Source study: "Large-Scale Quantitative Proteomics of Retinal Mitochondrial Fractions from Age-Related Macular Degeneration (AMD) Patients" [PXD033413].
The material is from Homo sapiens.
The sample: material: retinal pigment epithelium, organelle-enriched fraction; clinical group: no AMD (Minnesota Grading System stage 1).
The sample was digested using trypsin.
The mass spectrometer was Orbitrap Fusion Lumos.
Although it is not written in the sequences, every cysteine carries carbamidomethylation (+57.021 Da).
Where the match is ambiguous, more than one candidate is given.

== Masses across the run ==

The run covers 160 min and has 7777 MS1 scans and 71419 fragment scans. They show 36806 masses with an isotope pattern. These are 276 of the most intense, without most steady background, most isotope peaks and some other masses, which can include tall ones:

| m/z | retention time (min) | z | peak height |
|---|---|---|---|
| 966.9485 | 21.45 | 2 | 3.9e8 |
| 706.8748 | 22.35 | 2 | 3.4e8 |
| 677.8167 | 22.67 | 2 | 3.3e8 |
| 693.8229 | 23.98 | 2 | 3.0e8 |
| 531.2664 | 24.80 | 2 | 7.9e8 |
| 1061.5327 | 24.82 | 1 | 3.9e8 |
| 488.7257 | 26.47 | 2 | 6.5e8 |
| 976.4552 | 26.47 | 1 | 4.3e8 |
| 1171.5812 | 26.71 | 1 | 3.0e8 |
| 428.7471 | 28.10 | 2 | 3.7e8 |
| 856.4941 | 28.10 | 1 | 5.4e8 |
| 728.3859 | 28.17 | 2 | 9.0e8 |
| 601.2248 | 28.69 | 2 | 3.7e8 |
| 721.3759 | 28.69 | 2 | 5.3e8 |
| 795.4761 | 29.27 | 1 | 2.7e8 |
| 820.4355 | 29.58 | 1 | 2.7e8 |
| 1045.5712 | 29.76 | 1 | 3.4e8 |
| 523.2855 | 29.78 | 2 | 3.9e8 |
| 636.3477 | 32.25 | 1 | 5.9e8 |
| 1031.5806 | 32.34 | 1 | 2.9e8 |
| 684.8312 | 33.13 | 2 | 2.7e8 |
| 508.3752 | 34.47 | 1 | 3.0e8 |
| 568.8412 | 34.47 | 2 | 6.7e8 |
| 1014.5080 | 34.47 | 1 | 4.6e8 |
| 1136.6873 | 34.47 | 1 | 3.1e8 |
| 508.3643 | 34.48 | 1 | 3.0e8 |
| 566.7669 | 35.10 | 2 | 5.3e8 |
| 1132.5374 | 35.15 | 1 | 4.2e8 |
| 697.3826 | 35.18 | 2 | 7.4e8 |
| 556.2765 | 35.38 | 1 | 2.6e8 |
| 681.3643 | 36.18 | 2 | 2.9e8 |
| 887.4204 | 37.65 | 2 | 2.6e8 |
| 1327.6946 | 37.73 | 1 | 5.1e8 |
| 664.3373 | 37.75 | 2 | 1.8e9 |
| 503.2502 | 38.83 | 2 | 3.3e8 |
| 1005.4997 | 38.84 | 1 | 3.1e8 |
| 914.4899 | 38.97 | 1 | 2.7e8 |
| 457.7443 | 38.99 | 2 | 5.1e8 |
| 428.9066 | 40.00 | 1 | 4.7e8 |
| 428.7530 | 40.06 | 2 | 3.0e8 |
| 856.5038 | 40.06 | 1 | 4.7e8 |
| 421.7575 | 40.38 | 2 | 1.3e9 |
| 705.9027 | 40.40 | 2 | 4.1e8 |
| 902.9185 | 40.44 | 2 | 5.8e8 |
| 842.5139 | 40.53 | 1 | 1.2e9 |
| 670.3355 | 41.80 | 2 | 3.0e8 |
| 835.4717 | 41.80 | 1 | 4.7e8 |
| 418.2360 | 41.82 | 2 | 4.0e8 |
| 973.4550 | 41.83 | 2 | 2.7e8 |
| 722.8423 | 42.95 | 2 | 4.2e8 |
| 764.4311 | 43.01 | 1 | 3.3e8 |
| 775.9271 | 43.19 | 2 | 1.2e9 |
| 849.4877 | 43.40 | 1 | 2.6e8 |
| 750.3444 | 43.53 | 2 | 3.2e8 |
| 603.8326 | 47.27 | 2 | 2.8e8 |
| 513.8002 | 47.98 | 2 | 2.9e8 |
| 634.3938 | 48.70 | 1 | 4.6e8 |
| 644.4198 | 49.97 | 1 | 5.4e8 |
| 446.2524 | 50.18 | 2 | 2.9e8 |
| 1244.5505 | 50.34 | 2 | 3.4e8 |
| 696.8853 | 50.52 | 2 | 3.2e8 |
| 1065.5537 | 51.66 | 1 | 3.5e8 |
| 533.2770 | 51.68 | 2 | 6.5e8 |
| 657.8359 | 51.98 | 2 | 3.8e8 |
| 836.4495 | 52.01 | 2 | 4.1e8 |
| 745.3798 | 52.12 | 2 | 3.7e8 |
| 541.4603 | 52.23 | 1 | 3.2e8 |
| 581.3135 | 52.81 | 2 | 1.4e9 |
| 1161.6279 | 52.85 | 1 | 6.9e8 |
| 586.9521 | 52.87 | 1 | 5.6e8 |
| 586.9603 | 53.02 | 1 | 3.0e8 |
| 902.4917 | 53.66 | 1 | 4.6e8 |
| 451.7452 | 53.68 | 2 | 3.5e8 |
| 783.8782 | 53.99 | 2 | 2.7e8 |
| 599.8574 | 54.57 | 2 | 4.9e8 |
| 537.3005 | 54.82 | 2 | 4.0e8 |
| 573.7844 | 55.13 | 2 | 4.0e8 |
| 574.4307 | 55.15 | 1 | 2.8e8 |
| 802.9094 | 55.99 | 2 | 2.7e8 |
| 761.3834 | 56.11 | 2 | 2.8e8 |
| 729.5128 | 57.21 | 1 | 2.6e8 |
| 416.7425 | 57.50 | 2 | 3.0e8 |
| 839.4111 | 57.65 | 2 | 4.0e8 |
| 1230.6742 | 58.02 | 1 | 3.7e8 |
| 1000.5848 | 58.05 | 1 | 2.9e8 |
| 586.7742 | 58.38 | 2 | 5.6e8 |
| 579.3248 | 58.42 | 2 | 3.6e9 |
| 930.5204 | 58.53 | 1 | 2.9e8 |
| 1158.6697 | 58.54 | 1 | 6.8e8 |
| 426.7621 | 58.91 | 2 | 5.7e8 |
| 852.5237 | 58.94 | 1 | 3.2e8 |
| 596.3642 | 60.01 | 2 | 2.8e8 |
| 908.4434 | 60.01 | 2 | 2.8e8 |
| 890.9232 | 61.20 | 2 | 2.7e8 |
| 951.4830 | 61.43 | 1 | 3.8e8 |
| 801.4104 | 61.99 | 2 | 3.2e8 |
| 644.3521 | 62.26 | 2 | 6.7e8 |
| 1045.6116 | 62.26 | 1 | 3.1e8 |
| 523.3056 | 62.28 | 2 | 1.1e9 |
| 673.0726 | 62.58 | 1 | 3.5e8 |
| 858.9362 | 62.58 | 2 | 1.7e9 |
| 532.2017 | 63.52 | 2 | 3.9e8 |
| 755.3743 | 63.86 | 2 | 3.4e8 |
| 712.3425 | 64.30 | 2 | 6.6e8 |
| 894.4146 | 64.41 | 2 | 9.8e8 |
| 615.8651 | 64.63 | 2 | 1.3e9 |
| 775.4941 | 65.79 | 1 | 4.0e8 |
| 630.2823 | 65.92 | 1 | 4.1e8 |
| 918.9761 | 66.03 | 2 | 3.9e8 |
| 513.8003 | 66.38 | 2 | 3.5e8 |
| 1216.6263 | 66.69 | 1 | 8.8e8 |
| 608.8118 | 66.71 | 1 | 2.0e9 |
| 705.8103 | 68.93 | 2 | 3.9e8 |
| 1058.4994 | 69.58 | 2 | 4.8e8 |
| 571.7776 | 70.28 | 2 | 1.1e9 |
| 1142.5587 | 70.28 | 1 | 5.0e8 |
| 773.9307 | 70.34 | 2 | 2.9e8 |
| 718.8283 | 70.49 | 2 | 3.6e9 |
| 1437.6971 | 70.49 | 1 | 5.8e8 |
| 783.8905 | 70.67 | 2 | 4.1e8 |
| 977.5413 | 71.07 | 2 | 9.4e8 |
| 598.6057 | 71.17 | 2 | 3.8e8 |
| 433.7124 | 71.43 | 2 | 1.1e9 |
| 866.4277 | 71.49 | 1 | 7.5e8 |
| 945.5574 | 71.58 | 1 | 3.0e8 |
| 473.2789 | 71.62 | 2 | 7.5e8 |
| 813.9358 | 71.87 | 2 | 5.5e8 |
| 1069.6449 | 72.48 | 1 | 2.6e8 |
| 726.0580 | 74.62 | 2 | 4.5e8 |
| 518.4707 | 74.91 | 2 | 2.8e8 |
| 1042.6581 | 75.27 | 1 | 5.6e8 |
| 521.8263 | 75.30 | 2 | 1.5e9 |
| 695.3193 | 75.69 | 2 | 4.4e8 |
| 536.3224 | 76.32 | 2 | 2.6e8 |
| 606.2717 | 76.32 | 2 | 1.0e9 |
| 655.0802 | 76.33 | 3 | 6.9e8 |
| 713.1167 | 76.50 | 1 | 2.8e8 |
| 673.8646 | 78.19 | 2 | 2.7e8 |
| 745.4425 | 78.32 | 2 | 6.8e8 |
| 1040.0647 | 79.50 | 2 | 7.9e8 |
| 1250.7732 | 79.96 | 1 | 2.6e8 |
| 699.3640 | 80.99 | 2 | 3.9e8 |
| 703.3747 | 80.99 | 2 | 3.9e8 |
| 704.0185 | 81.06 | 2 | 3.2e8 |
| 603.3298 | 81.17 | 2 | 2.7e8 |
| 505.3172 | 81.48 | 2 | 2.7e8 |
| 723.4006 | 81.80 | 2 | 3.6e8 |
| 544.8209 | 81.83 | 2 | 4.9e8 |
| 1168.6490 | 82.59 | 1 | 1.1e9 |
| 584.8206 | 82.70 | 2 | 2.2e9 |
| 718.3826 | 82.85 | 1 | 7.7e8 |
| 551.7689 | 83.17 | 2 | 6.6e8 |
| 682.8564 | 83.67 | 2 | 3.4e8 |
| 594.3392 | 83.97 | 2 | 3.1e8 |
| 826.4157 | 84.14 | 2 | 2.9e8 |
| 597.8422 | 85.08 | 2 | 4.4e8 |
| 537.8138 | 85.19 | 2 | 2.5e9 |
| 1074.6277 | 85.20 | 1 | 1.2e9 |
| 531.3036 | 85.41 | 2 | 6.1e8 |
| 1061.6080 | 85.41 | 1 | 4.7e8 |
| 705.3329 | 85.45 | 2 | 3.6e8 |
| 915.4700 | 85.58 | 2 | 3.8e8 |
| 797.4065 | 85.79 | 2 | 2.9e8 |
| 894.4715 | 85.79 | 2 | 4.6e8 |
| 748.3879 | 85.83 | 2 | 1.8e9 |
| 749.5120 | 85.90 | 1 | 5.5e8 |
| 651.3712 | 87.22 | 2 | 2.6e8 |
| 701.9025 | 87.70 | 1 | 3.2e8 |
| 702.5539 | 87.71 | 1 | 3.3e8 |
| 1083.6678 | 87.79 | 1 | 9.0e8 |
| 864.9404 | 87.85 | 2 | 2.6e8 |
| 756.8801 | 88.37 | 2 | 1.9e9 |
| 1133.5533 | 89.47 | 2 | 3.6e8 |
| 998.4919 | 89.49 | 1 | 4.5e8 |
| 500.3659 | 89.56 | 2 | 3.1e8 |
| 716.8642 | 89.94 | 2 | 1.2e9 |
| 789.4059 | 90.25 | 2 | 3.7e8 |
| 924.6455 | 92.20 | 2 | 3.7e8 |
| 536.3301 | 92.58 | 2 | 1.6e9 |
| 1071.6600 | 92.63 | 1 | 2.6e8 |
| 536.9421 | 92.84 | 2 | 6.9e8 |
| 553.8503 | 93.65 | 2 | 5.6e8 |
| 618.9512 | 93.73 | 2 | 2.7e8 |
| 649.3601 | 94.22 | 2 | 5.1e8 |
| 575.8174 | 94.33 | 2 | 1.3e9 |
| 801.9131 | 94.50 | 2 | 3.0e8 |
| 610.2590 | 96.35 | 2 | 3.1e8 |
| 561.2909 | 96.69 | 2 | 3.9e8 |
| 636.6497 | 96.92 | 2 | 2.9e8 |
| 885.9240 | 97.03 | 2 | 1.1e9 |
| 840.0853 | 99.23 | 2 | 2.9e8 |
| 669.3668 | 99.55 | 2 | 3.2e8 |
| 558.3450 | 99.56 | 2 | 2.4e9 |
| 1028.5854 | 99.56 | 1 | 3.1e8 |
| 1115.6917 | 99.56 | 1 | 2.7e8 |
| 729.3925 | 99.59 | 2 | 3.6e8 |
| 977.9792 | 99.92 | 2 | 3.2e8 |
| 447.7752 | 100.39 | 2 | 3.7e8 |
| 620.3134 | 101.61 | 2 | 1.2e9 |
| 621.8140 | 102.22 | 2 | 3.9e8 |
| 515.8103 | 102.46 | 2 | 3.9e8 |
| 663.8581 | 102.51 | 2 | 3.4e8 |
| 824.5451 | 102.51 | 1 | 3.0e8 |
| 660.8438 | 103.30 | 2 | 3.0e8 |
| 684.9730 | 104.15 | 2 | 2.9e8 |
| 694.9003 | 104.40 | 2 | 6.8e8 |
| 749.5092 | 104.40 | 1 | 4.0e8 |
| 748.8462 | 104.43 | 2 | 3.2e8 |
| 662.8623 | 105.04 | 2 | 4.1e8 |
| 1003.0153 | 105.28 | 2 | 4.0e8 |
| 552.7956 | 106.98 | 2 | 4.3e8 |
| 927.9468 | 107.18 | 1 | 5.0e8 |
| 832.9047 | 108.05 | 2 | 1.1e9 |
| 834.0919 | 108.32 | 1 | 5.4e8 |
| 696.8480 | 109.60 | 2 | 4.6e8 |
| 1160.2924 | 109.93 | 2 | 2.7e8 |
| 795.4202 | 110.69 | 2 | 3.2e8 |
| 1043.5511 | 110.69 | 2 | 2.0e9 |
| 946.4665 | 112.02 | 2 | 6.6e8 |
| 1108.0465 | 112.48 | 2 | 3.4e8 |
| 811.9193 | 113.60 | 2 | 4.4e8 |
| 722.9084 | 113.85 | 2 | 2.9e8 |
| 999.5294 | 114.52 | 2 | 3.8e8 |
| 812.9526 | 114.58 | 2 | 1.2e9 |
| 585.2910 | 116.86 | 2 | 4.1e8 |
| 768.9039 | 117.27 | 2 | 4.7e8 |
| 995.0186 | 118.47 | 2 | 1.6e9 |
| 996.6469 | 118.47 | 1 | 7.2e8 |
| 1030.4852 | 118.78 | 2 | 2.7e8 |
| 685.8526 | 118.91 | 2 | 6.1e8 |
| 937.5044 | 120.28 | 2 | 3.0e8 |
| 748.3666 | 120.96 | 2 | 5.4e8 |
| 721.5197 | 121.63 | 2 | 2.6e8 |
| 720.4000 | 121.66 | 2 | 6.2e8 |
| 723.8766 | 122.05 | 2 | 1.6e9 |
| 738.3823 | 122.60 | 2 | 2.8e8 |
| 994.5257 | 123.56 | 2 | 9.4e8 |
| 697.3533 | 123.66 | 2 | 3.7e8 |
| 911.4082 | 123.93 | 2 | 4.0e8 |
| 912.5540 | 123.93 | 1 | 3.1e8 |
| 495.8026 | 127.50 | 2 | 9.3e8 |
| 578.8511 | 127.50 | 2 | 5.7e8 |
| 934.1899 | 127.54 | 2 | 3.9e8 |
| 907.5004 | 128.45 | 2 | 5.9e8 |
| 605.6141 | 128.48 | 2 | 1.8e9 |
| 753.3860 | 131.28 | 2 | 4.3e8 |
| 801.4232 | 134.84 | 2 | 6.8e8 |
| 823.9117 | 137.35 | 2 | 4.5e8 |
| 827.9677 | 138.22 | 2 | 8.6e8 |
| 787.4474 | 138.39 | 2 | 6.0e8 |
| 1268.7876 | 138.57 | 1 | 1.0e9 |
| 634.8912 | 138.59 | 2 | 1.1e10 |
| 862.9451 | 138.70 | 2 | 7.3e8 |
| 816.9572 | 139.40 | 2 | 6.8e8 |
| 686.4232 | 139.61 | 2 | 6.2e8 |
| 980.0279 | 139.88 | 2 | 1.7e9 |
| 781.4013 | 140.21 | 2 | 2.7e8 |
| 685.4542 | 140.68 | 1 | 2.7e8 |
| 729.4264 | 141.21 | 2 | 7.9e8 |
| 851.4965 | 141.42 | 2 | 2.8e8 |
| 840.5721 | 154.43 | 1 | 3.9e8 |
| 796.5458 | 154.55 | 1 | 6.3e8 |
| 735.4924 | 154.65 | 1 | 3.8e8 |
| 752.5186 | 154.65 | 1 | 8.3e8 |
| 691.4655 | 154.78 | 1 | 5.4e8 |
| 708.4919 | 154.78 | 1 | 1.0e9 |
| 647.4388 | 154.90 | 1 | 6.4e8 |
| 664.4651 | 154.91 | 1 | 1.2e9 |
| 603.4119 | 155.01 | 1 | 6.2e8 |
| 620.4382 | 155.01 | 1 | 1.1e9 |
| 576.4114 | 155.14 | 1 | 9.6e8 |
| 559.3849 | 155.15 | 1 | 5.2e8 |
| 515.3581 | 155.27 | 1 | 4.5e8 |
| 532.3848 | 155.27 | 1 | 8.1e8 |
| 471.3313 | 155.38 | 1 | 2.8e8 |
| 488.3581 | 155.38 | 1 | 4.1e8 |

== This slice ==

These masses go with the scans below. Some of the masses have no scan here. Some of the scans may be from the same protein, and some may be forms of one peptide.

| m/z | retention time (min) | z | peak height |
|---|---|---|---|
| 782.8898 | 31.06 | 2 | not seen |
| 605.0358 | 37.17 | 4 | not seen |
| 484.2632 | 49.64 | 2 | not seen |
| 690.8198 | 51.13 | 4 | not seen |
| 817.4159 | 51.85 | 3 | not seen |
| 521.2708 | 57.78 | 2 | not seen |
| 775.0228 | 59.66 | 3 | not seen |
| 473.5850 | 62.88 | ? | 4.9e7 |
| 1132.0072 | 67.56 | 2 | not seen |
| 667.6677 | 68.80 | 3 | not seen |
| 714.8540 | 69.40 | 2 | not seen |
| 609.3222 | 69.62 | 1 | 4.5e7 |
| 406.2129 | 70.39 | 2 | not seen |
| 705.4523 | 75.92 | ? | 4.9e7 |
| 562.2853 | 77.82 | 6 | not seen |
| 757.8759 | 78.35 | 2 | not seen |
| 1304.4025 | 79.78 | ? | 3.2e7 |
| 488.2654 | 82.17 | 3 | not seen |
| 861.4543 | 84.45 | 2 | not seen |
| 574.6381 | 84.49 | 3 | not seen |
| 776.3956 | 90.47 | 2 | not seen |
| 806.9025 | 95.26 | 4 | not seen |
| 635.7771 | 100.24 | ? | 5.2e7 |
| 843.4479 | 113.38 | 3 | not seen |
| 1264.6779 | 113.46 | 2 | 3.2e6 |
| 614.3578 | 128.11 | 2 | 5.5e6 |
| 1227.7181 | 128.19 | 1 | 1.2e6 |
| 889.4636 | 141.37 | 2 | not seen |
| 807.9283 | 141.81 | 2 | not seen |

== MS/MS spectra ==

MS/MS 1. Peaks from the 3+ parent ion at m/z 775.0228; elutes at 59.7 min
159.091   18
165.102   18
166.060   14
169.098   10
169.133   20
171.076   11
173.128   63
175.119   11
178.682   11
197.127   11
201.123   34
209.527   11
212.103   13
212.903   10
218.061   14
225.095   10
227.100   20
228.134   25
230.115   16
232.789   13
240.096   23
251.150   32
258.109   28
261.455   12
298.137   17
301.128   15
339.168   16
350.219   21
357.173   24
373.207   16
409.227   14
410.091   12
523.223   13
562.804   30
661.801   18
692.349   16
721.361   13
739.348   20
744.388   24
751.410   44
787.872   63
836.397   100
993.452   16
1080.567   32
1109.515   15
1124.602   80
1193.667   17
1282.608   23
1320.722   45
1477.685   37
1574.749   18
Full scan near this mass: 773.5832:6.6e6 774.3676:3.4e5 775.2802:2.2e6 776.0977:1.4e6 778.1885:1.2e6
Top candidate: SLFCGSPPPEAASEKLESCEK, fairly confident, 90%
From: Chloride channel protein 2 (CLCN2, P51788)
Peak labels:
a2 173.128
b2 201.123
internal AAS-H2O 212.103
internal AAS 230.115
internal GSPP 339.168
y4 523.223
y13++ 739.348
y14++ 787.872
b16++ 836.397
y9 1109.515
y13 1477.685
y14 1574.749

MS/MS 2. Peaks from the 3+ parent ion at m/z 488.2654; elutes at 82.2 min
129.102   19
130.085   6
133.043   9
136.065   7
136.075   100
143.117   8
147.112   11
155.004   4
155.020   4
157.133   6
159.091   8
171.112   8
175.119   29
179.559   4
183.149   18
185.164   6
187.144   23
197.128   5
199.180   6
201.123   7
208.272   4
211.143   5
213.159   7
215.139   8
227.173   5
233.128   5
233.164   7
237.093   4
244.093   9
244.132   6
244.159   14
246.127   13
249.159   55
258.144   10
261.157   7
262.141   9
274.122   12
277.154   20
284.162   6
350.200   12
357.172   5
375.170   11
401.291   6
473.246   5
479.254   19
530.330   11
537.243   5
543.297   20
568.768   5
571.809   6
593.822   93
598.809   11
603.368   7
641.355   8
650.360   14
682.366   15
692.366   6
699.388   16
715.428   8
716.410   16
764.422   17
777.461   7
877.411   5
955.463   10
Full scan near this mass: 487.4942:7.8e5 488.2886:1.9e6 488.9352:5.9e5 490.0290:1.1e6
Top candidate: YLTICLPDVGRR, confident, 99%
From: Visual pigment-like receptor peropsin (RRH, O14718)
Peak labels:
immonium C(cam) 133.043
immonium Y 136.075
y1 175.119
internal LP-CO 183.149
internal LT-CO 187.144
internal LT-H2O 197.128
internal LP 211.143
internal LT 215.139
y4++ 244.159
internal IC-CO 246.127
a2 249.159
internal IC 274.122
b2 277.154
y6++ 350.200
internal TIC 375.170
y9++ 543.297
y10++ 593.822
y11-H2O++ 641.355
y11++ 650.360
y6-NH3 682.366
y6 699.388

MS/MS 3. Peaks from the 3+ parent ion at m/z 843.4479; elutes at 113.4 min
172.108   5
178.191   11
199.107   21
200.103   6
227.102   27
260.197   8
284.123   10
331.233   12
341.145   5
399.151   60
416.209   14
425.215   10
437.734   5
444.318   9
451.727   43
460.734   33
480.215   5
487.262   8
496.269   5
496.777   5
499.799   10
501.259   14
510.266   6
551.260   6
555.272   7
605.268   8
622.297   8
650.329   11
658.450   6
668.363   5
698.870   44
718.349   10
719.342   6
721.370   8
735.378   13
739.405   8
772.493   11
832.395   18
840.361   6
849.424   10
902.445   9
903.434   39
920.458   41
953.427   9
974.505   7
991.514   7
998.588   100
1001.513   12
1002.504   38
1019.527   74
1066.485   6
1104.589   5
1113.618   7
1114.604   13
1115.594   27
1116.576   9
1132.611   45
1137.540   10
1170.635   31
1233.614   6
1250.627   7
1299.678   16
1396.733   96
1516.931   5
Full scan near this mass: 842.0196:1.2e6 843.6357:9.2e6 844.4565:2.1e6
Top candidate: QAAVDHINAVIPEGDPENTLLALK, confident, 99%
From: Ras GTPase-activating-like protein IQGAP2 (IQGAP2, Q13576)
Peak labels:
a2 172.108
internal PE-CO 199.107
b2 200.103
internal PE 227.102
y2 260.197
internal PEG 284.123
y3 331.233
internal PEN 341.145
internal PEGD 399.151
b8-H2O++ 416.209
b8++ 425.215
y4 444.318
b9-H2O++ 451.727
b9++ 460.734
y9++ 499.799
b10-H2O++ 501.259
b10++ 510.266
b6-NH3 605.268
b6 622.297
y6 658.450
internal PENTLL 668.363
y13++ 698.870
b7-NH3 718.349
b7 735.378
y7 772.493
b8-NH3 832.395
b8 849.424
b9-H2O 902.445
b9-NH3 903.434
b9 920.458
y9 998.588
b10-H2O 1001.513
b10-NH3 1002.504
b10 1019.527
y10 1113.618
b11-H2O 1114.604
b11-NH3 1115.594
b11 1132.611
y11 1170.635
y12 1299.678
y13 1396.733

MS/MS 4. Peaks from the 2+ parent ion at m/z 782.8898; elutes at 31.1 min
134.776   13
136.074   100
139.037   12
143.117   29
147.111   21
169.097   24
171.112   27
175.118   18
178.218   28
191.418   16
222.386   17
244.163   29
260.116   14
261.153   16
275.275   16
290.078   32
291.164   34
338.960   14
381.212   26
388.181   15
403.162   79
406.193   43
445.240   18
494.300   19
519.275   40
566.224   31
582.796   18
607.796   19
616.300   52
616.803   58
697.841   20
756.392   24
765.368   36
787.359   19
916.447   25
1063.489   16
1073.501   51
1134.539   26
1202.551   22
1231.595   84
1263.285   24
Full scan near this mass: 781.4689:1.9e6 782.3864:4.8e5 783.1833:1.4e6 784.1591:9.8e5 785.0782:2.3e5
Top candidate: AVYPAFDKNNPSNK, confident, 99%
From: Mineralization regulator ANKH (ANKH, Q9HCJ1)
Peak labels:
immonium Y 136.074
a2 143.117
y1 147.111
b2 171.112
y2 261.153
y4 445.240
y11-NH3++ 607.796
y11++ 616.300
y11++ 13C 616.803
y12++ 697.841
y8 916.447
y9 1063.489
y10 1134.539
y11 1231.595

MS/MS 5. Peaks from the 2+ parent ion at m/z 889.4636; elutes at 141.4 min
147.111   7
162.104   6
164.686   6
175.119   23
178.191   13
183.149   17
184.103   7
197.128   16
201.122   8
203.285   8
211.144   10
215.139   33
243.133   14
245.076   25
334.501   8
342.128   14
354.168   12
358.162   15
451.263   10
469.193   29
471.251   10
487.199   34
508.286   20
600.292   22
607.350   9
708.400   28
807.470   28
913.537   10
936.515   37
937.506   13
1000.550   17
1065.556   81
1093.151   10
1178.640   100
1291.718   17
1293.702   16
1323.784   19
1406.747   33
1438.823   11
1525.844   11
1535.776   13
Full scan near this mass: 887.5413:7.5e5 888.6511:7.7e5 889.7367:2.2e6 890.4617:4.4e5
Top candidate: EIEDIIEEVTVGYIR, confident, 99%
From: Ras GTPase-activating-like protein IQGAP2 (IQGAP2, Q13576)
Peak labels:
y1 175.119
internal VT 201.122
a2 215.139
b2 243.133
internal ED 245.076
b3-H2O 354.168
internal IED 358.162
y3 451.263
b4-H2O 469.193
b4 487.199
y4 508.286
b5 600.292
y5 607.350
y6 708.400
y7 807.470
y8 936.515
y9 1065.556
y10 1178.640
y11 1291.718
y12 1406.747
y13 1535.776

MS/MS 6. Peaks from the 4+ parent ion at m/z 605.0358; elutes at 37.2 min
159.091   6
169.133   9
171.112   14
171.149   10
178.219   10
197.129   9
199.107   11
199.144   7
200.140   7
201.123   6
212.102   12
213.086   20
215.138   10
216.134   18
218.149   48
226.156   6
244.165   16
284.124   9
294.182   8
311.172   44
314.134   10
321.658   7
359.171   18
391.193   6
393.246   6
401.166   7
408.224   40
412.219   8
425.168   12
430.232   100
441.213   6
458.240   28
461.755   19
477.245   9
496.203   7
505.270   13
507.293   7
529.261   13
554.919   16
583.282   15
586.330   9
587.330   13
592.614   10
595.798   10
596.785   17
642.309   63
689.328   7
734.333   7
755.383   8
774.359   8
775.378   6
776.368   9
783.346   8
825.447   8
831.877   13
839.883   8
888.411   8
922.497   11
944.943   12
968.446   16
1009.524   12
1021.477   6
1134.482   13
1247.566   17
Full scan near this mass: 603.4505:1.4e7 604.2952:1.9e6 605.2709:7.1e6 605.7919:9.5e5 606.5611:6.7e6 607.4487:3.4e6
Top candidate: PTDSKPEDWDKPEHIPDPDAK, fairly confident, 90%
From: Calreticulin (CALR, P27797)
Peak labels:
immonium W 159.091
a2 171.112
b2 199.107
y2-H2O 200.140
y2-NH3 201.123
y2 218.149
internal PDA 284.124
b3 314.134
y6++ 321.658
b4 401.166
y4-H2O 412.219
internal PDPD 425.168
y4 430.232
internal PEHI 477.245
internal PDPDA 496.203
b5 529.261
b14+++ 554.919
b15+++ 592.614
y6 642.309
internal PEHIPD 689.328
y7 755.383
b14++ 831.877
b15++ 888.411
y16++ 944.943

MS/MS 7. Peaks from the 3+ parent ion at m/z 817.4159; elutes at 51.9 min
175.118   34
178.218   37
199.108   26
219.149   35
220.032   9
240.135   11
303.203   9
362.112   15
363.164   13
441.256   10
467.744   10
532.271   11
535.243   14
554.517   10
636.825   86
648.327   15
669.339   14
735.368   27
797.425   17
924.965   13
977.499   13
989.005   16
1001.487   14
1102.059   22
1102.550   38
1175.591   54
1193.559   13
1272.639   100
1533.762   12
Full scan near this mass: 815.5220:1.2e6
Top candidate: FVPEKSDIDLLEEHKHELDR at M+1, fairly confident, 90%
From: Disheveled-associated activator of morphogenesis 1 (DAAM1, Q9Y4D1)
Peak labels:
y1 175.118
a2 219.149
y7++ 467.744
y4 532.271
y6 797.425
y15++ 924.965
y16++ 989.005
y18++ 1102.059
y12 1533.762

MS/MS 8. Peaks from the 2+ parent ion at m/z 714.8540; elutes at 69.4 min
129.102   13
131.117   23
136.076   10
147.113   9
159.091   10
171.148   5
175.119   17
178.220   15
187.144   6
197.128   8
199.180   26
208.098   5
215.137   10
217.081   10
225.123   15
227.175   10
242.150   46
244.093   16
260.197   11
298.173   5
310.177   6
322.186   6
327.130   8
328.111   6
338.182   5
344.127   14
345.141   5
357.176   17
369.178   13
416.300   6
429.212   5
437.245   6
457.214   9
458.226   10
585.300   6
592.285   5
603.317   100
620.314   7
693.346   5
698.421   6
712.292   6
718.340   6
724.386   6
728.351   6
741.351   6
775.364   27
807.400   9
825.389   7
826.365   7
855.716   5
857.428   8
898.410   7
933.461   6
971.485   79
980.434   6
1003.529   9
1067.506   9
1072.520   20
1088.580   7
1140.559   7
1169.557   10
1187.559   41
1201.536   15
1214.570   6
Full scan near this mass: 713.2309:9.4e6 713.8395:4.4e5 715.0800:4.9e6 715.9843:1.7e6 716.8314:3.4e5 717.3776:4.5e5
Top candidate: LQDTPVGDPMDLK, confident, 99%
From: Polyamine-transporting ATPase 13A2 (ATP13A2, Q9NQ11)
Peak labels:
y1-H2O 129.102
y1 147.113
internal PV 197.128
internal DT 217.081
b2-NH3 225.123
b2 242.150
internal QD 244.093
y2 260.197
internal TPV 298.173
internal QDT-H2O 327.130
internal DPM 344.127
internal QDT 345.141
b3 357.176
internal PVGD 369.178
internal PMDL 457.214
b4 458.226
y5-H2O 585.300
y5 603.317
y6 718.340
y7 775.364
y9 971.485
y11-H2O 1169.557
y11 1187.559

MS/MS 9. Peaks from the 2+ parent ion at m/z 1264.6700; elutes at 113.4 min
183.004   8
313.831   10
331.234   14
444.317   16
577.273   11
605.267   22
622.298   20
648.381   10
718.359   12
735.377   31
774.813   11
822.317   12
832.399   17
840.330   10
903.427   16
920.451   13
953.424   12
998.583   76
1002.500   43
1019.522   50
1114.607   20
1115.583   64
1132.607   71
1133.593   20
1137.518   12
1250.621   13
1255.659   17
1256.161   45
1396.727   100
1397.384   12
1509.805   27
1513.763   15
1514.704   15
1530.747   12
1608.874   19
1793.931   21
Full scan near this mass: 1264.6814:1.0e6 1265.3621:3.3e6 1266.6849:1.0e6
Same neutral mass as scan 3, in a different charge state and at about the same time. Recurring here: scan 3's b7, b9, b10, b11, y3, y4, y9 and y13.
Top candidate: QAAVDHINAVIPEGDPENTLLALK, fairly confident, 90%
From: Ras GTPase-activating-like protein IQGAP2 (IQGAP2, Q13576)
Peak labels:
y3 331.234
y4 444.317
b6-NH3 605.267
b6 622.298
b7-NH3 718.359
b7 735.377
b8-NH3 832.399
b9-NH3 903.427
b9 920.451
y9 998.583
b10-NH3 1002.500
b10 1019.522
b11-H2O 1114.607
b11-NH3 1115.583
b11 1132.607
prec-H2O++ 1255.659
prec-NH3++ 1256.161
y13 1396.727
y14 1509.805
b15 1530.747
y15 1608.874

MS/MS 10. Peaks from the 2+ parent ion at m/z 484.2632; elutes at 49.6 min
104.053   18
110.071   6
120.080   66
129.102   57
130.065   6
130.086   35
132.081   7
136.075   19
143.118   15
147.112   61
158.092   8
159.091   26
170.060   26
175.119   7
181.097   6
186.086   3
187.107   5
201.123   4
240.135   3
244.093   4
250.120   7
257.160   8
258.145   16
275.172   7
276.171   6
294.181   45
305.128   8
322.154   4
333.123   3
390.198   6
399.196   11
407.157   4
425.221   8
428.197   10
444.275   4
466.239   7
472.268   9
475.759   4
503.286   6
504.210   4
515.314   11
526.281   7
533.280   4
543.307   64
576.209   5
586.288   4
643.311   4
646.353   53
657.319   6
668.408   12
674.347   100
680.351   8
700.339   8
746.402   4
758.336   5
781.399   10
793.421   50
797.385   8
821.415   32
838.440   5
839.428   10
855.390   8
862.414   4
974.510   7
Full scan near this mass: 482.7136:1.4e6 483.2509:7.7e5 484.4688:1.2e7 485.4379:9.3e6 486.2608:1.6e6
Top candidate: RAMLAMFK, confident, 98%
From: Visual pigment-like receptor peropsin (RRH, O14718)
Peak labels:
immonium M 104.053
immonium F 120.080
y1-H2O 129.102
y1-NH3 130.086
y1 147.112
y2-H2O 276.171
y2 294.181
y3 425.221
a4 444.275
b4 472.268
a5 515.314
b5-NH3 526.281
b5 543.307
a6 646.353
b6-NH3 657.319
b6 674.347
a7 793.421
b7 821.415

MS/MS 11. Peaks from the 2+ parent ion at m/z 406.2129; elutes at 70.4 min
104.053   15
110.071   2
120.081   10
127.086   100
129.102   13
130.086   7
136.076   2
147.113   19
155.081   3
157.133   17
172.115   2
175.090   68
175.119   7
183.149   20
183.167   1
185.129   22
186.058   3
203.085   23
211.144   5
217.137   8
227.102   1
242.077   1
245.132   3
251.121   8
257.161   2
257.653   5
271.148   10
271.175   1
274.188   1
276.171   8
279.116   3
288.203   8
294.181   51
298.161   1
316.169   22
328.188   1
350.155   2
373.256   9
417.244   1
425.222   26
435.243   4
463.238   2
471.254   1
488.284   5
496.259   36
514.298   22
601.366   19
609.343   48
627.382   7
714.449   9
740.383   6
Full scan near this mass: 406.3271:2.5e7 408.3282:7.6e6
Relative to scan 10, this peptide measures about 156.10 Da lighter. Recurring here: that scan's y1, y2 and y3. Shifted by that mass: that scan's b4 to 316.169 (b3 here).
Top candidate: AMLAMFK, confident, 99%
From: Visual pigment-like receptor peropsin (RRH, O14718)
Peak labels:
immonium M 104.053
immonium F 120.081
y1-H2O 129.102
y1-NH3 130.086
y1 147.113
internal LA-CO 157.133
a2 175.090
internal LA 185.129
b2 203.085
internal ML-CO 217.137
internal ML 245.132
internal MF-CO 251.121
y2-H2O 276.171
internal MF 279.116
y2 294.181
b3-H2O 298.161
b3 316.169
internal AMF 350.155
y3 425.222
internal LAMF 463.238
y4 496.259
y5 609.343
y6 740.383

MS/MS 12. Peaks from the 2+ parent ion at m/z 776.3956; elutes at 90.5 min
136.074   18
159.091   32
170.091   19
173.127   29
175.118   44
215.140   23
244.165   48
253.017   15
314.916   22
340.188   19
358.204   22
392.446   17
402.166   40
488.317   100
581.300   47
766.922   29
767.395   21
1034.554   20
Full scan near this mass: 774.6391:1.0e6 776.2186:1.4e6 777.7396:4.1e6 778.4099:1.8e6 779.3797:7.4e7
Top candidate: no reliable match

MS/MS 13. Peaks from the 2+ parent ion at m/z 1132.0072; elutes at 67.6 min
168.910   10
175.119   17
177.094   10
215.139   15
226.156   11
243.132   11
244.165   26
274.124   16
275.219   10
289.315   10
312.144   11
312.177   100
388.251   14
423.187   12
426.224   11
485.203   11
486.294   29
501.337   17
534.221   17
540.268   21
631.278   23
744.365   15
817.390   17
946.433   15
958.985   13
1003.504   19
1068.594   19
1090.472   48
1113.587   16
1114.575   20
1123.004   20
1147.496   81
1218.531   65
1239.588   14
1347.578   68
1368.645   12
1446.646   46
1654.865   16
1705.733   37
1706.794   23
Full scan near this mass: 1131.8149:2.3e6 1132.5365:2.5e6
Top candidate: ELESVCVVEAGPGTCTFDHR, confident, 99%
From: 2',5'-phosphodiesterase 12 (PDE12, Q6L8Q7)
Peak labels:
y1 175.119
a2 215.139
b2 243.132
y2 312.177
b5-H2O 540.268
b7 817.390
y17++ 946.433
y9 1090.472
prec-H2O++ 1123.004
y10 1147.496
y11 1218.531
y12 1347.578
y13 1446.646
y15 1705.733

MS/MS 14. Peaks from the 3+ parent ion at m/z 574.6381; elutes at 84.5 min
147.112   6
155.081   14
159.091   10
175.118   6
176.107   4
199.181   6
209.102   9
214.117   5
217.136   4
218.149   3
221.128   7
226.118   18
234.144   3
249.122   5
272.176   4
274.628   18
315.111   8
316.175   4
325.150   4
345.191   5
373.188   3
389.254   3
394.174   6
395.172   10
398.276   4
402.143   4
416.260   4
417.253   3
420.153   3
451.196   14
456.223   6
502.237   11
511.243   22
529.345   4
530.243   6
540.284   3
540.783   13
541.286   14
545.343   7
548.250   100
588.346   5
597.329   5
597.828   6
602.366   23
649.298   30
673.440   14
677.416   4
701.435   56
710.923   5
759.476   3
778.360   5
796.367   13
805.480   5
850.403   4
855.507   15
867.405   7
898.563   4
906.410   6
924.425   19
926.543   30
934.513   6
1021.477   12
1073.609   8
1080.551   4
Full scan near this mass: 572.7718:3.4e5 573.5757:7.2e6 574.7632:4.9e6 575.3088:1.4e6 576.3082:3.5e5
Top candidate: KGVLFGVPGAFTPGCSK, confident, 99%
From: Peroxiredoxin-5, mitochondrial (PRDX5, P30044)
Peak labels:
y1 147.112
internal PG 155.081
internal FT-CO 221.128
internal PGA 226.118
y2 234.144
internal FT 249.122
y5++ 274.628
internal PGC 315.111
y6++ 325.150
internal PGAF 373.188
y3 394.174
b4 398.276
internal PGCS 402.143
y4 451.196
y10-H2O++ 502.237
y10++ 511.243
y5-H2O 530.243
b5 545.343
y5 548.250
b6 602.366
y6 649.298
a7 673.440
b7 701.435
y7-H2O 778.360
y7 796.367
b9 855.507
y8 867.405
y9-H2O 906.410
y9 924.425
b10 926.543
y10 1021.477
b11 1073.609

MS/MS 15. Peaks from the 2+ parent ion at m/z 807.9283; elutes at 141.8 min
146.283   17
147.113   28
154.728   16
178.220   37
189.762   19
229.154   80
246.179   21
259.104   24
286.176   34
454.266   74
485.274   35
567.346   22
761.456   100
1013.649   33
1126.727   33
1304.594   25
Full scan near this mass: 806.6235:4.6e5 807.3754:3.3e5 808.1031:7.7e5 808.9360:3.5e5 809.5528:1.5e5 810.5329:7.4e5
Top candidate: ELAEQPWPPLPAGPL, fairly confident, 90%
From: Polyamine-transporting ATPase 13A2 (ATP13A2, Q9NQ11)
Peak labels:
y2 229.154
y3 286.176
y5 454.266
y6 567.346
y8 761.456

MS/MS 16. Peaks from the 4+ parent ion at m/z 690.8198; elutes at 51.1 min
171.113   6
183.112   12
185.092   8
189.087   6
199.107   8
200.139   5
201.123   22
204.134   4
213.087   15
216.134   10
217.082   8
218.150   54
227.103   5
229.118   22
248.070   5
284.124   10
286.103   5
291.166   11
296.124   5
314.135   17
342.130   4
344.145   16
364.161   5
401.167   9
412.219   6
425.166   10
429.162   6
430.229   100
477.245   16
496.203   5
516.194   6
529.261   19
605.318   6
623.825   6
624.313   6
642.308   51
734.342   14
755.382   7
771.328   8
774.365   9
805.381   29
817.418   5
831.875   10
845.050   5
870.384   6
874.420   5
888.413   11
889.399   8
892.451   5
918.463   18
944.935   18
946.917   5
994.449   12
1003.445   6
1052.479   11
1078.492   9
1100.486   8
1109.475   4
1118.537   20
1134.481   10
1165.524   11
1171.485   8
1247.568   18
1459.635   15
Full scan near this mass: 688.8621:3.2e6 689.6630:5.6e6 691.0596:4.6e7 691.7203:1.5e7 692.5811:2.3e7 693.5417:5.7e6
Relative to scan 6, this peptide measures about 343.14 Da heavier. Shared peaks include scan 6's y2, y4, y6, y7 and y16++. Shifted by that mass, divided by the ion's charge: scan 6's b14++ to 1003.445 (b17++ here).
Top candidate: IDDPTDSKPEDWDKPEHIPDPDAK, confident, 99%
From: Calreticulin (CALR, P27797)
Peak labels:
internal PT-CO 171.113
internal DP-CO 185.092
internal TD-CO 189.087
internal PT 199.107
y2-H2O 200.139
a2 201.123
internal DP 213.087
internal SK 216.134
internal TD 217.082
y2 218.150
internal PE 227.103
b2 229.118
internal PDA 284.124
internal DPT-H2O 296.124
internal DPT 314.135
internal PED 342.130
b3 344.145
internal PEH 364.161
internal PTDS 401.167
y4-H2O 412.219
internal PDPD 425.166
internal DDPT 429.162
y4 430.229
internal PEHI 477.245
internal PDPDA 496.203
internal PTDSK 529.261
y11++ 623.825
y6 642.308
y7 755.382
internal PEDWDK 771.328
y13++ 774.365
b15++ 870.384
y8 892.451
y16++ 944.935
b17-H2O++ 994.449
b17++ 1003.445
y10 1118.537

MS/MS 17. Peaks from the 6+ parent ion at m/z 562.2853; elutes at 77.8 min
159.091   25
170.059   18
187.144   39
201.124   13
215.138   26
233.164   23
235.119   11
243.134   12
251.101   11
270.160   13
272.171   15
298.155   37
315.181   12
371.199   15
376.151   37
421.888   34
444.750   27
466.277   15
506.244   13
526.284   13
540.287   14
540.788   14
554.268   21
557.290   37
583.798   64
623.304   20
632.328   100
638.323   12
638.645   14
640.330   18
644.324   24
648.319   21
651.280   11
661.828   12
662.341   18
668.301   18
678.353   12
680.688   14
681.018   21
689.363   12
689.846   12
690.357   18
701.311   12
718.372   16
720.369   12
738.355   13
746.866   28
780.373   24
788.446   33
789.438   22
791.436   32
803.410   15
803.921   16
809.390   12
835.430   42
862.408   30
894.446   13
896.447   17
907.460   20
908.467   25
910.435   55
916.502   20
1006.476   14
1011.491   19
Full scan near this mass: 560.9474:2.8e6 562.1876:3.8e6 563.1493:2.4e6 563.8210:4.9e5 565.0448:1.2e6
Top candidate: KHSLPDLPYDYGALEPHINAQIM(+15.99)QLHHSK, fairly confident, 90%
From: Superoxide dismutase [Mn], mitochondrial (SOD2, P04179)
Peak labels:
y3 371.199
internal PYD 376.151
b8++ 444.750
b4 466.277
b9++ 526.284
y14+++ 557.290
b10++ 583.798
y11++ 661.828
b6 678.353
y18+++ 680.688
y18+++ 13C 681.018
internal PDLPYD 701.311
y12++ 718.372
b7 791.436
y14++ 835.430
y7 896.447

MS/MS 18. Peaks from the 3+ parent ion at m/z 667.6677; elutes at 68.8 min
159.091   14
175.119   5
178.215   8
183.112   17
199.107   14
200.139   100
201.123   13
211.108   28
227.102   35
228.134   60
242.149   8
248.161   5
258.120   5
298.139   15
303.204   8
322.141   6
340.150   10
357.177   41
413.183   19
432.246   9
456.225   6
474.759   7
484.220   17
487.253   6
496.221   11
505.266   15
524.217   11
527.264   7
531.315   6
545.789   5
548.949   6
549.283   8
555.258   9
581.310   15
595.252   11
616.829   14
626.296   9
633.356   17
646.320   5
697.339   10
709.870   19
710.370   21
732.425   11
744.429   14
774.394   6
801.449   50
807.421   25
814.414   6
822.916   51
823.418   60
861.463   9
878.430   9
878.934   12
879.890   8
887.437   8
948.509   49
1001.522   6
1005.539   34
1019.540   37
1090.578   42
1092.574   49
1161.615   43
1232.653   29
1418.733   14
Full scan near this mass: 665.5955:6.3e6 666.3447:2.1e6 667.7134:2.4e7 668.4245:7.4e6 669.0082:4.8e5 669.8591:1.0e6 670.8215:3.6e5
Top candidate: NLEPEWAAAASEVKEQTK, confident, 99%
From: Protein disulfide-isomerase A6 (PDIA6, Q15084)
Peak labels:
immonium W 159.091
internal EP-CO 199.107
a2 200.139
b2-NH3 211.108
internal EP 227.102
b2 228.134
y2 248.161
b3-NH3 340.150
b3 357.177
internal PEW 413.183
y8++ 474.759
internal PEWA 484.220
y4-H2O 487.253
y4 505.266
y10++ 545.789
y15+++ 548.949
y15+++ 13C 549.283
internal PEWAA 555.258
y11++ 581.310
y12++ 616.829
internal PEWAAA 626.296
y5 633.356
y13++ 709.870
y13++ 13C 710.370
y6 732.425
y14++ 774.394
y15-NH3++ 814.414
y15++ 822.916
y15++ 13C 823.418
y7 861.463
y16-H2O++ 878.430
y16-NH3++ 878.934
y16++ 887.437
y8 948.509
y9-H2O 1001.522
y9 1019.540
y10 1090.578
y11 1161.615
y12 1232.653
y13 1418.733
Further peaks fit a co-eluting peptide: AGISGFGGGVVEGVK (2+), giving b3 242.149, y3 303.204, y4 432.246, y5 531.315, y8 744.429, y9 801.449, y11 1005.539, y12 1092.574

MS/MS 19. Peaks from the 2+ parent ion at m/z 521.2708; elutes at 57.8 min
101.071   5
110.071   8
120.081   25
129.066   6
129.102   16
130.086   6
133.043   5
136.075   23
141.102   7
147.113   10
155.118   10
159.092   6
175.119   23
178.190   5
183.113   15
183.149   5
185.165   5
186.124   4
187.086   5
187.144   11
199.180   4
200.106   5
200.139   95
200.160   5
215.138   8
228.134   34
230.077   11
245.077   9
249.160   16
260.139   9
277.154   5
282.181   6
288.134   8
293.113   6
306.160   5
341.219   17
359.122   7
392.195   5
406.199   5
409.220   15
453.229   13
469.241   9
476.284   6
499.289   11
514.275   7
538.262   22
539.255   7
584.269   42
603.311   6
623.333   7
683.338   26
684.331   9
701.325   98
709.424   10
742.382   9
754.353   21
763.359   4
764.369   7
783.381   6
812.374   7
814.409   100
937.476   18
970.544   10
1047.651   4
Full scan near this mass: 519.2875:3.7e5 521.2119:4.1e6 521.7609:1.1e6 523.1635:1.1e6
Top candidate: NLLYEYAR, confident, 99%
From: Serine--tRNA ligase, mitochondrial (SARS2, Q9NP81)
Peak labels:
immonium Y 136.075
y1 175.119
a2 200.139
b2 228.134
internal LY-CO 249.160
internal LY 277.154
internal YE 293.113
b3 341.219
y3-NH3 392.195
internal LYE 406.199
y3 409.220
y4 538.262
y5 701.325
y6 814.409

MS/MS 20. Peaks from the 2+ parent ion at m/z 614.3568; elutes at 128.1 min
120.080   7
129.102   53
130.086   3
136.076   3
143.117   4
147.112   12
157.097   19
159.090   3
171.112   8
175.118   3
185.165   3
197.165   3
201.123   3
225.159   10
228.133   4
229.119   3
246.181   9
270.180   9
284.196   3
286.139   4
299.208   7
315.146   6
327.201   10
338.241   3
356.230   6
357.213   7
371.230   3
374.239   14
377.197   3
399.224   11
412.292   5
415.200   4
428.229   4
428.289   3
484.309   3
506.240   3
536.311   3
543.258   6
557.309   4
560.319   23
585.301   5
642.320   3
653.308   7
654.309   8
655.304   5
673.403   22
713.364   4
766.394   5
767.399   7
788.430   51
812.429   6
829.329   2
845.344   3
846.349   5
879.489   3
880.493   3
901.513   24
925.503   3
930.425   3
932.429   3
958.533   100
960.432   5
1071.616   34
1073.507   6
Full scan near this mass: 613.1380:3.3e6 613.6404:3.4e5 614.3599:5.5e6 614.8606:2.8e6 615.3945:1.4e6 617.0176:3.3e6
Top candidate: GVLGLDLWQVK, confident, 99%
From: Calreticulin (CALR, P27797)
Peak labels:
a2 129.102
y1-NH3 130.086
internal LG-CO 143.117
y1 147.112
b2 157.097
immonium W 159.090
internal LG 171.112
internal LD-CO 201.123
internal QV 228.133
internal LD 229.119
y2 246.181
b3 270.180
internal LGL 284.196
internal GLD 286.139
a4 299.208
internal WQ 315.146
b4 327.201
y3-H2O 356.230
y3-NH3 357.213
y3 374.239
internal LGLD 399.224
internal LWQ 428.229
y9++ 536.311
internal DLWQ 543.258
y4 560.319
y5 673.403
y6 788.430
y7 901.513
y8 958.533
y9 1071.616

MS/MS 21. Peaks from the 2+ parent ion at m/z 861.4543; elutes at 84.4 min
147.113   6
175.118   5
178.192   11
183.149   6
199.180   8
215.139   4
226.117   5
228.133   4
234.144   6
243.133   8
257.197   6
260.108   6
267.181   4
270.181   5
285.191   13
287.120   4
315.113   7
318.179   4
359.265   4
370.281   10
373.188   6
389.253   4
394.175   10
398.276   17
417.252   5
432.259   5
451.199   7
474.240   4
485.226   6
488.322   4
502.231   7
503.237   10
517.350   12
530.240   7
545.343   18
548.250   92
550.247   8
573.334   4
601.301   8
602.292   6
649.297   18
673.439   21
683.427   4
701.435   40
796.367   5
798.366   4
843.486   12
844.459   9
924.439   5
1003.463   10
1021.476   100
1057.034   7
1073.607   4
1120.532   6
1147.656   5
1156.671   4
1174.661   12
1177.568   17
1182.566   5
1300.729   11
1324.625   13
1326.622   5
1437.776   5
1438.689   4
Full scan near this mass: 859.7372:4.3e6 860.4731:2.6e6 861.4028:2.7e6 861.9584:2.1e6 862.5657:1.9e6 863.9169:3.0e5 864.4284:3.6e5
Same neutral mass as scan 14, at another charge and at about the same time. Recurring here: that scan's y1, y2, y3, y4, y5, y6, y7 and y10.
Top candidate: KGVLFGVPGAFTPGCSK, confident, 99%
From: Peroxiredoxin-5, mitochondrial (PRDX5, P30044)
Peak labels:
y1 147.113
internal PGA 226.117
y2 234.144
a3 257.197
b3-H2O 267.181
internal GVL 270.181
b3 285.191
internal PGC 315.113
internal LFG 318.179
a4 370.281
internal PGAF 373.188
y3 394.175
b4 398.276
internal GVLF 417.252
y4 451.199
y10-H2O++ 502.231
a5 517.350
y5-H2O 530.240
b5 545.343
y5 548.250
y6 649.297
a7 673.439
b7-H2O 683.427
b7 701.435
y7 796.367
y10-H2O 1003.463
y10 1021.476
b11 1073.607
b12 1174.661
y12 1177.568
y13 1324.625

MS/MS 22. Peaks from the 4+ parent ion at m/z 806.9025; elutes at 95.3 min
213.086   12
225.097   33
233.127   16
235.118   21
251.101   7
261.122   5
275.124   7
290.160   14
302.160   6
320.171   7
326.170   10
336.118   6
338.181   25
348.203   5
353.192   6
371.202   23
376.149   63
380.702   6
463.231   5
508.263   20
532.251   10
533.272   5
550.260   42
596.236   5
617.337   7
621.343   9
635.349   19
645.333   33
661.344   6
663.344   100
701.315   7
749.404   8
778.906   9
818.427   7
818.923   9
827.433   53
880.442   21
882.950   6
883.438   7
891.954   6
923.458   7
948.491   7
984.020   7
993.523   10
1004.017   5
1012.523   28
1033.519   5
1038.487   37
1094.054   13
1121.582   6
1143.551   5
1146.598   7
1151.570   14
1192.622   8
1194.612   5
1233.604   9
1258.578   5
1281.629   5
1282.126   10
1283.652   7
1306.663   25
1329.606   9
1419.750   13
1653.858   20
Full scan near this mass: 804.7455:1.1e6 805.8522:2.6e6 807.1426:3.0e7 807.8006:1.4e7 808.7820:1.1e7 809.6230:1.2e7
Top candidate: HSLPDLPYDYGALEPHINAQIMQLHHSK, confident, 99%
From: Superoxide dismutase [Mn], mitochondrial (SOD2, P04179)
Peak labels:
internal PD 213.086
b2 225.097
internal PY-CO 233.127
internal PH 235.118
internal PY 261.122
internal HH 275.124
b3-H2O 320.171
internal LPD 326.170
internal DYG 336.118
b3 338.181
internal PHI 348.203
y3-H2O 353.192
y3 371.202
internal PYD 376.149
b7++ 380.702
y4 508.263
b5-H2O 532.251
b5 550.260
internal PYDYG 596.236
y5 621.343
a6 635.349
b6-H2O 645.333
internal PHINAQ 661.344
b6 663.344
internal PDLPYD 701.315
y6 749.404
y13++ 778.906
y14-H2O++ 818.427
y14-NH3++ 818.923
y14++ 827.433
y7 880.442
y15-H2O++ 882.950
y15-NH3++ 883.438
y15++ 891.954
b8 923.458
y16++ 948.491
y17++ 984.020
y8 993.523
y18-NH3++ 1004.017
y18++ 1012.523
b9 1038.487
y19++ 1094.054
y9 1121.582
y20++ 1151.570
y10 1192.622
b11 1258.578
y22++ 1281.629
y22++ 13C 1282.126
y11 1306.663
b12 1329.606
y12 1419.750
y14 1653.858

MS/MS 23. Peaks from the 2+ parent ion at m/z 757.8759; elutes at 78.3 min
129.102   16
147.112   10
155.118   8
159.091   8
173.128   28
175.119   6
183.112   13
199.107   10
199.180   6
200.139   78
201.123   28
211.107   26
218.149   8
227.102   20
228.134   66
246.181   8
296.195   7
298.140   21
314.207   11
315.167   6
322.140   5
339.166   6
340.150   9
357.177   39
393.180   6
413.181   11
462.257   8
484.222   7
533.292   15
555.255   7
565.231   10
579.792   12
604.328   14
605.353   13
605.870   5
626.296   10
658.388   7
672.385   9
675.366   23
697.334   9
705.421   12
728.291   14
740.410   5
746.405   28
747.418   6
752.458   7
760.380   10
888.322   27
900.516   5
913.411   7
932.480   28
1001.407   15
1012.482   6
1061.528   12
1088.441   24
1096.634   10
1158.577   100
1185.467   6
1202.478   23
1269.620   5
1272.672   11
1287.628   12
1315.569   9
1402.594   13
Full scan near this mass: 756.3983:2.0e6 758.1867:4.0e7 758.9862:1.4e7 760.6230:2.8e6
Against scan 18, the neutral mass is about 486.24 Da lighter. Recurring here: scan 18's b2 and b3. Moved by the same mass: that scan's y5 to 147.112 (y1 here), y6 to 246.181 (y2 here), y8 to 462.257 (y4 here), y9 to 533.292 (y5 here), y10 to 604.328 (y6 here).
Top candidate: NLEPEWAAAASEVK, confident, 99%
From: Protein disulfide-isomerase A6 (PDIA6, Q15084)
Peak labels:
y1-H2O 129.102
y1 147.112
immonium W 159.091
internal EP-CO 199.107
a2 200.139
b2-NH3 211.107
internal EP 227.102
b2 228.134
y2 246.181
b3-H2O 339.166
b3-NH3 340.150
b3 357.177
internal PEW 413.181
y4 462.257
internal PEWA 484.222
y5 533.292
internal PEWAA 555.255
y11++ 579.792
y6 604.328
internal PEWAAA 626.296
y7 675.366
y8 746.405
y9 932.480
y10 1061.528
y11 1158.577
y12-H2O 1269.620
y12 1287.628
Further peaks fit a co-eluting peptide: ISLNSLCYGDMDK (2+), giving b2 201.123, b3 314.207, y3 393.180, y5 565.231, y6 728.291, y7 888.322, y8 1001.407, y9 1088.441, y10 1202.478, y11 1315.569, y12 1402.594

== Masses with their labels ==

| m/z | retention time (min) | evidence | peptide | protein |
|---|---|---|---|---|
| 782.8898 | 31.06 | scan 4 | AVYPAFDKNNPSNK | ANKH |
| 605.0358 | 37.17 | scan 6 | PTDSKPEDWDKPEHIPDPDAK | CALR |
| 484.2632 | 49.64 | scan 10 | RAMLAMFK | RRH |
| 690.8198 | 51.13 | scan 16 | IDDPTDSKPEDWDKPEHIPDPDAK | CALR |
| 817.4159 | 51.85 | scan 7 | FVPEKSDIDLLEEHKHELDR at M+1 | DAAM1 |
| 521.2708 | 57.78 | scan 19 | NLLYEYAR | SARS2 |
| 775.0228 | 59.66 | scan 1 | SLFCGSPPPEAASEKLESCEK | CLCN2 |
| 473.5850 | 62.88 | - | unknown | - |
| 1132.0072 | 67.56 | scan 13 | ELESVCVVEAGPGTCTFDHR | PDE12 |
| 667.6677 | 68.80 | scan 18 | NLEPEWAAAASEVKEQTK | PDIA6 |
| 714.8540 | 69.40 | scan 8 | LQDTPVGDPMDLK | ATP13A2 |
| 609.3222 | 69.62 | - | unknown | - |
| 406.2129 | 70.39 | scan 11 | AMLAMFK | RRH |
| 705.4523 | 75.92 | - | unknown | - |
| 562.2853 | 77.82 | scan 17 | KHSLPDLPYDYGALEPHINAQIM(+15.99)QLHHSK | SOD2 |
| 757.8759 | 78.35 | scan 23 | NLEPEWAAAASEVK | PDIA6 |
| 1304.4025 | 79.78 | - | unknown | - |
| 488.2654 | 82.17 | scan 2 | YLTICLPDVGRR | RRH |
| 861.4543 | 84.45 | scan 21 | KGVLFGVPGAFTPGCSK | PRDX5 |
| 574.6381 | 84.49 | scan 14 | KGVLFGVPGAFTPGCSK | PRDX5 |
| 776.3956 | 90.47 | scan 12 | unknown | - |
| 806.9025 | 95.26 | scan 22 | HSLPDLPYDYGALEPHINAQIMQLHHSK | SOD2 |
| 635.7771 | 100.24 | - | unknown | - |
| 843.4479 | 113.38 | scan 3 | QAAVDHINAVIPEGDPENTLLALK | IQGAP2 |
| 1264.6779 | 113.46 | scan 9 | QAAVDHINAVIPEGDPENTLLALK | IQGAP2 |
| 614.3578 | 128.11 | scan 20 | GVLGLDLWQVK | CALR |
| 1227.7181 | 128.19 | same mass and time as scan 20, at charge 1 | GVLGLDLWQVK | CALR |
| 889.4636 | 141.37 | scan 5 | EIEDIIEEVTVGYIR | IQGAP2 |
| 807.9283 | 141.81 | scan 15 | ELAEQPWPPLPAGPL | ATP13A2 |

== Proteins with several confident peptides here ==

- Scans 2, 10 and 11: 3 peptides of Visual pigment-like receptor peropsin (RRH, O14718). These scans cover residues 124-135 and 303-310 of its 337 residues.
- Scans 3, 5 and 9: 2 peptides of Ras GTPase-activating-like protein IQGAP2 (IQGAP2, Q13576). These scans cover residues 304-327 and 639-653 of its 1575 residues.
- Scans 6, 16 and 20: 3 peptides of Calreticulin (CALR, P27797). These scans cover residues 225-248 and 312-322 of its 417 residues.
- Scans 8 and 15: 2 peptides of Polyamine-transporting ATPase 13A2 (ATP13A2, Q9NQ11). These scans cover residues 564-576 and 1165-1179 of its 1180 residues.
- Scans 17 and 22: 2 peptides of Superoxide dismutase [Mn], mitochondrial (SOD2, P04179). These scans cover residues 25-53 of its 222 residues.
- Scans 18 and 23: 2 peptides of Protein disulfide-isomerase A6 (PDIA6, Q15084). These scans cover residues 195-212 of its 440 residues.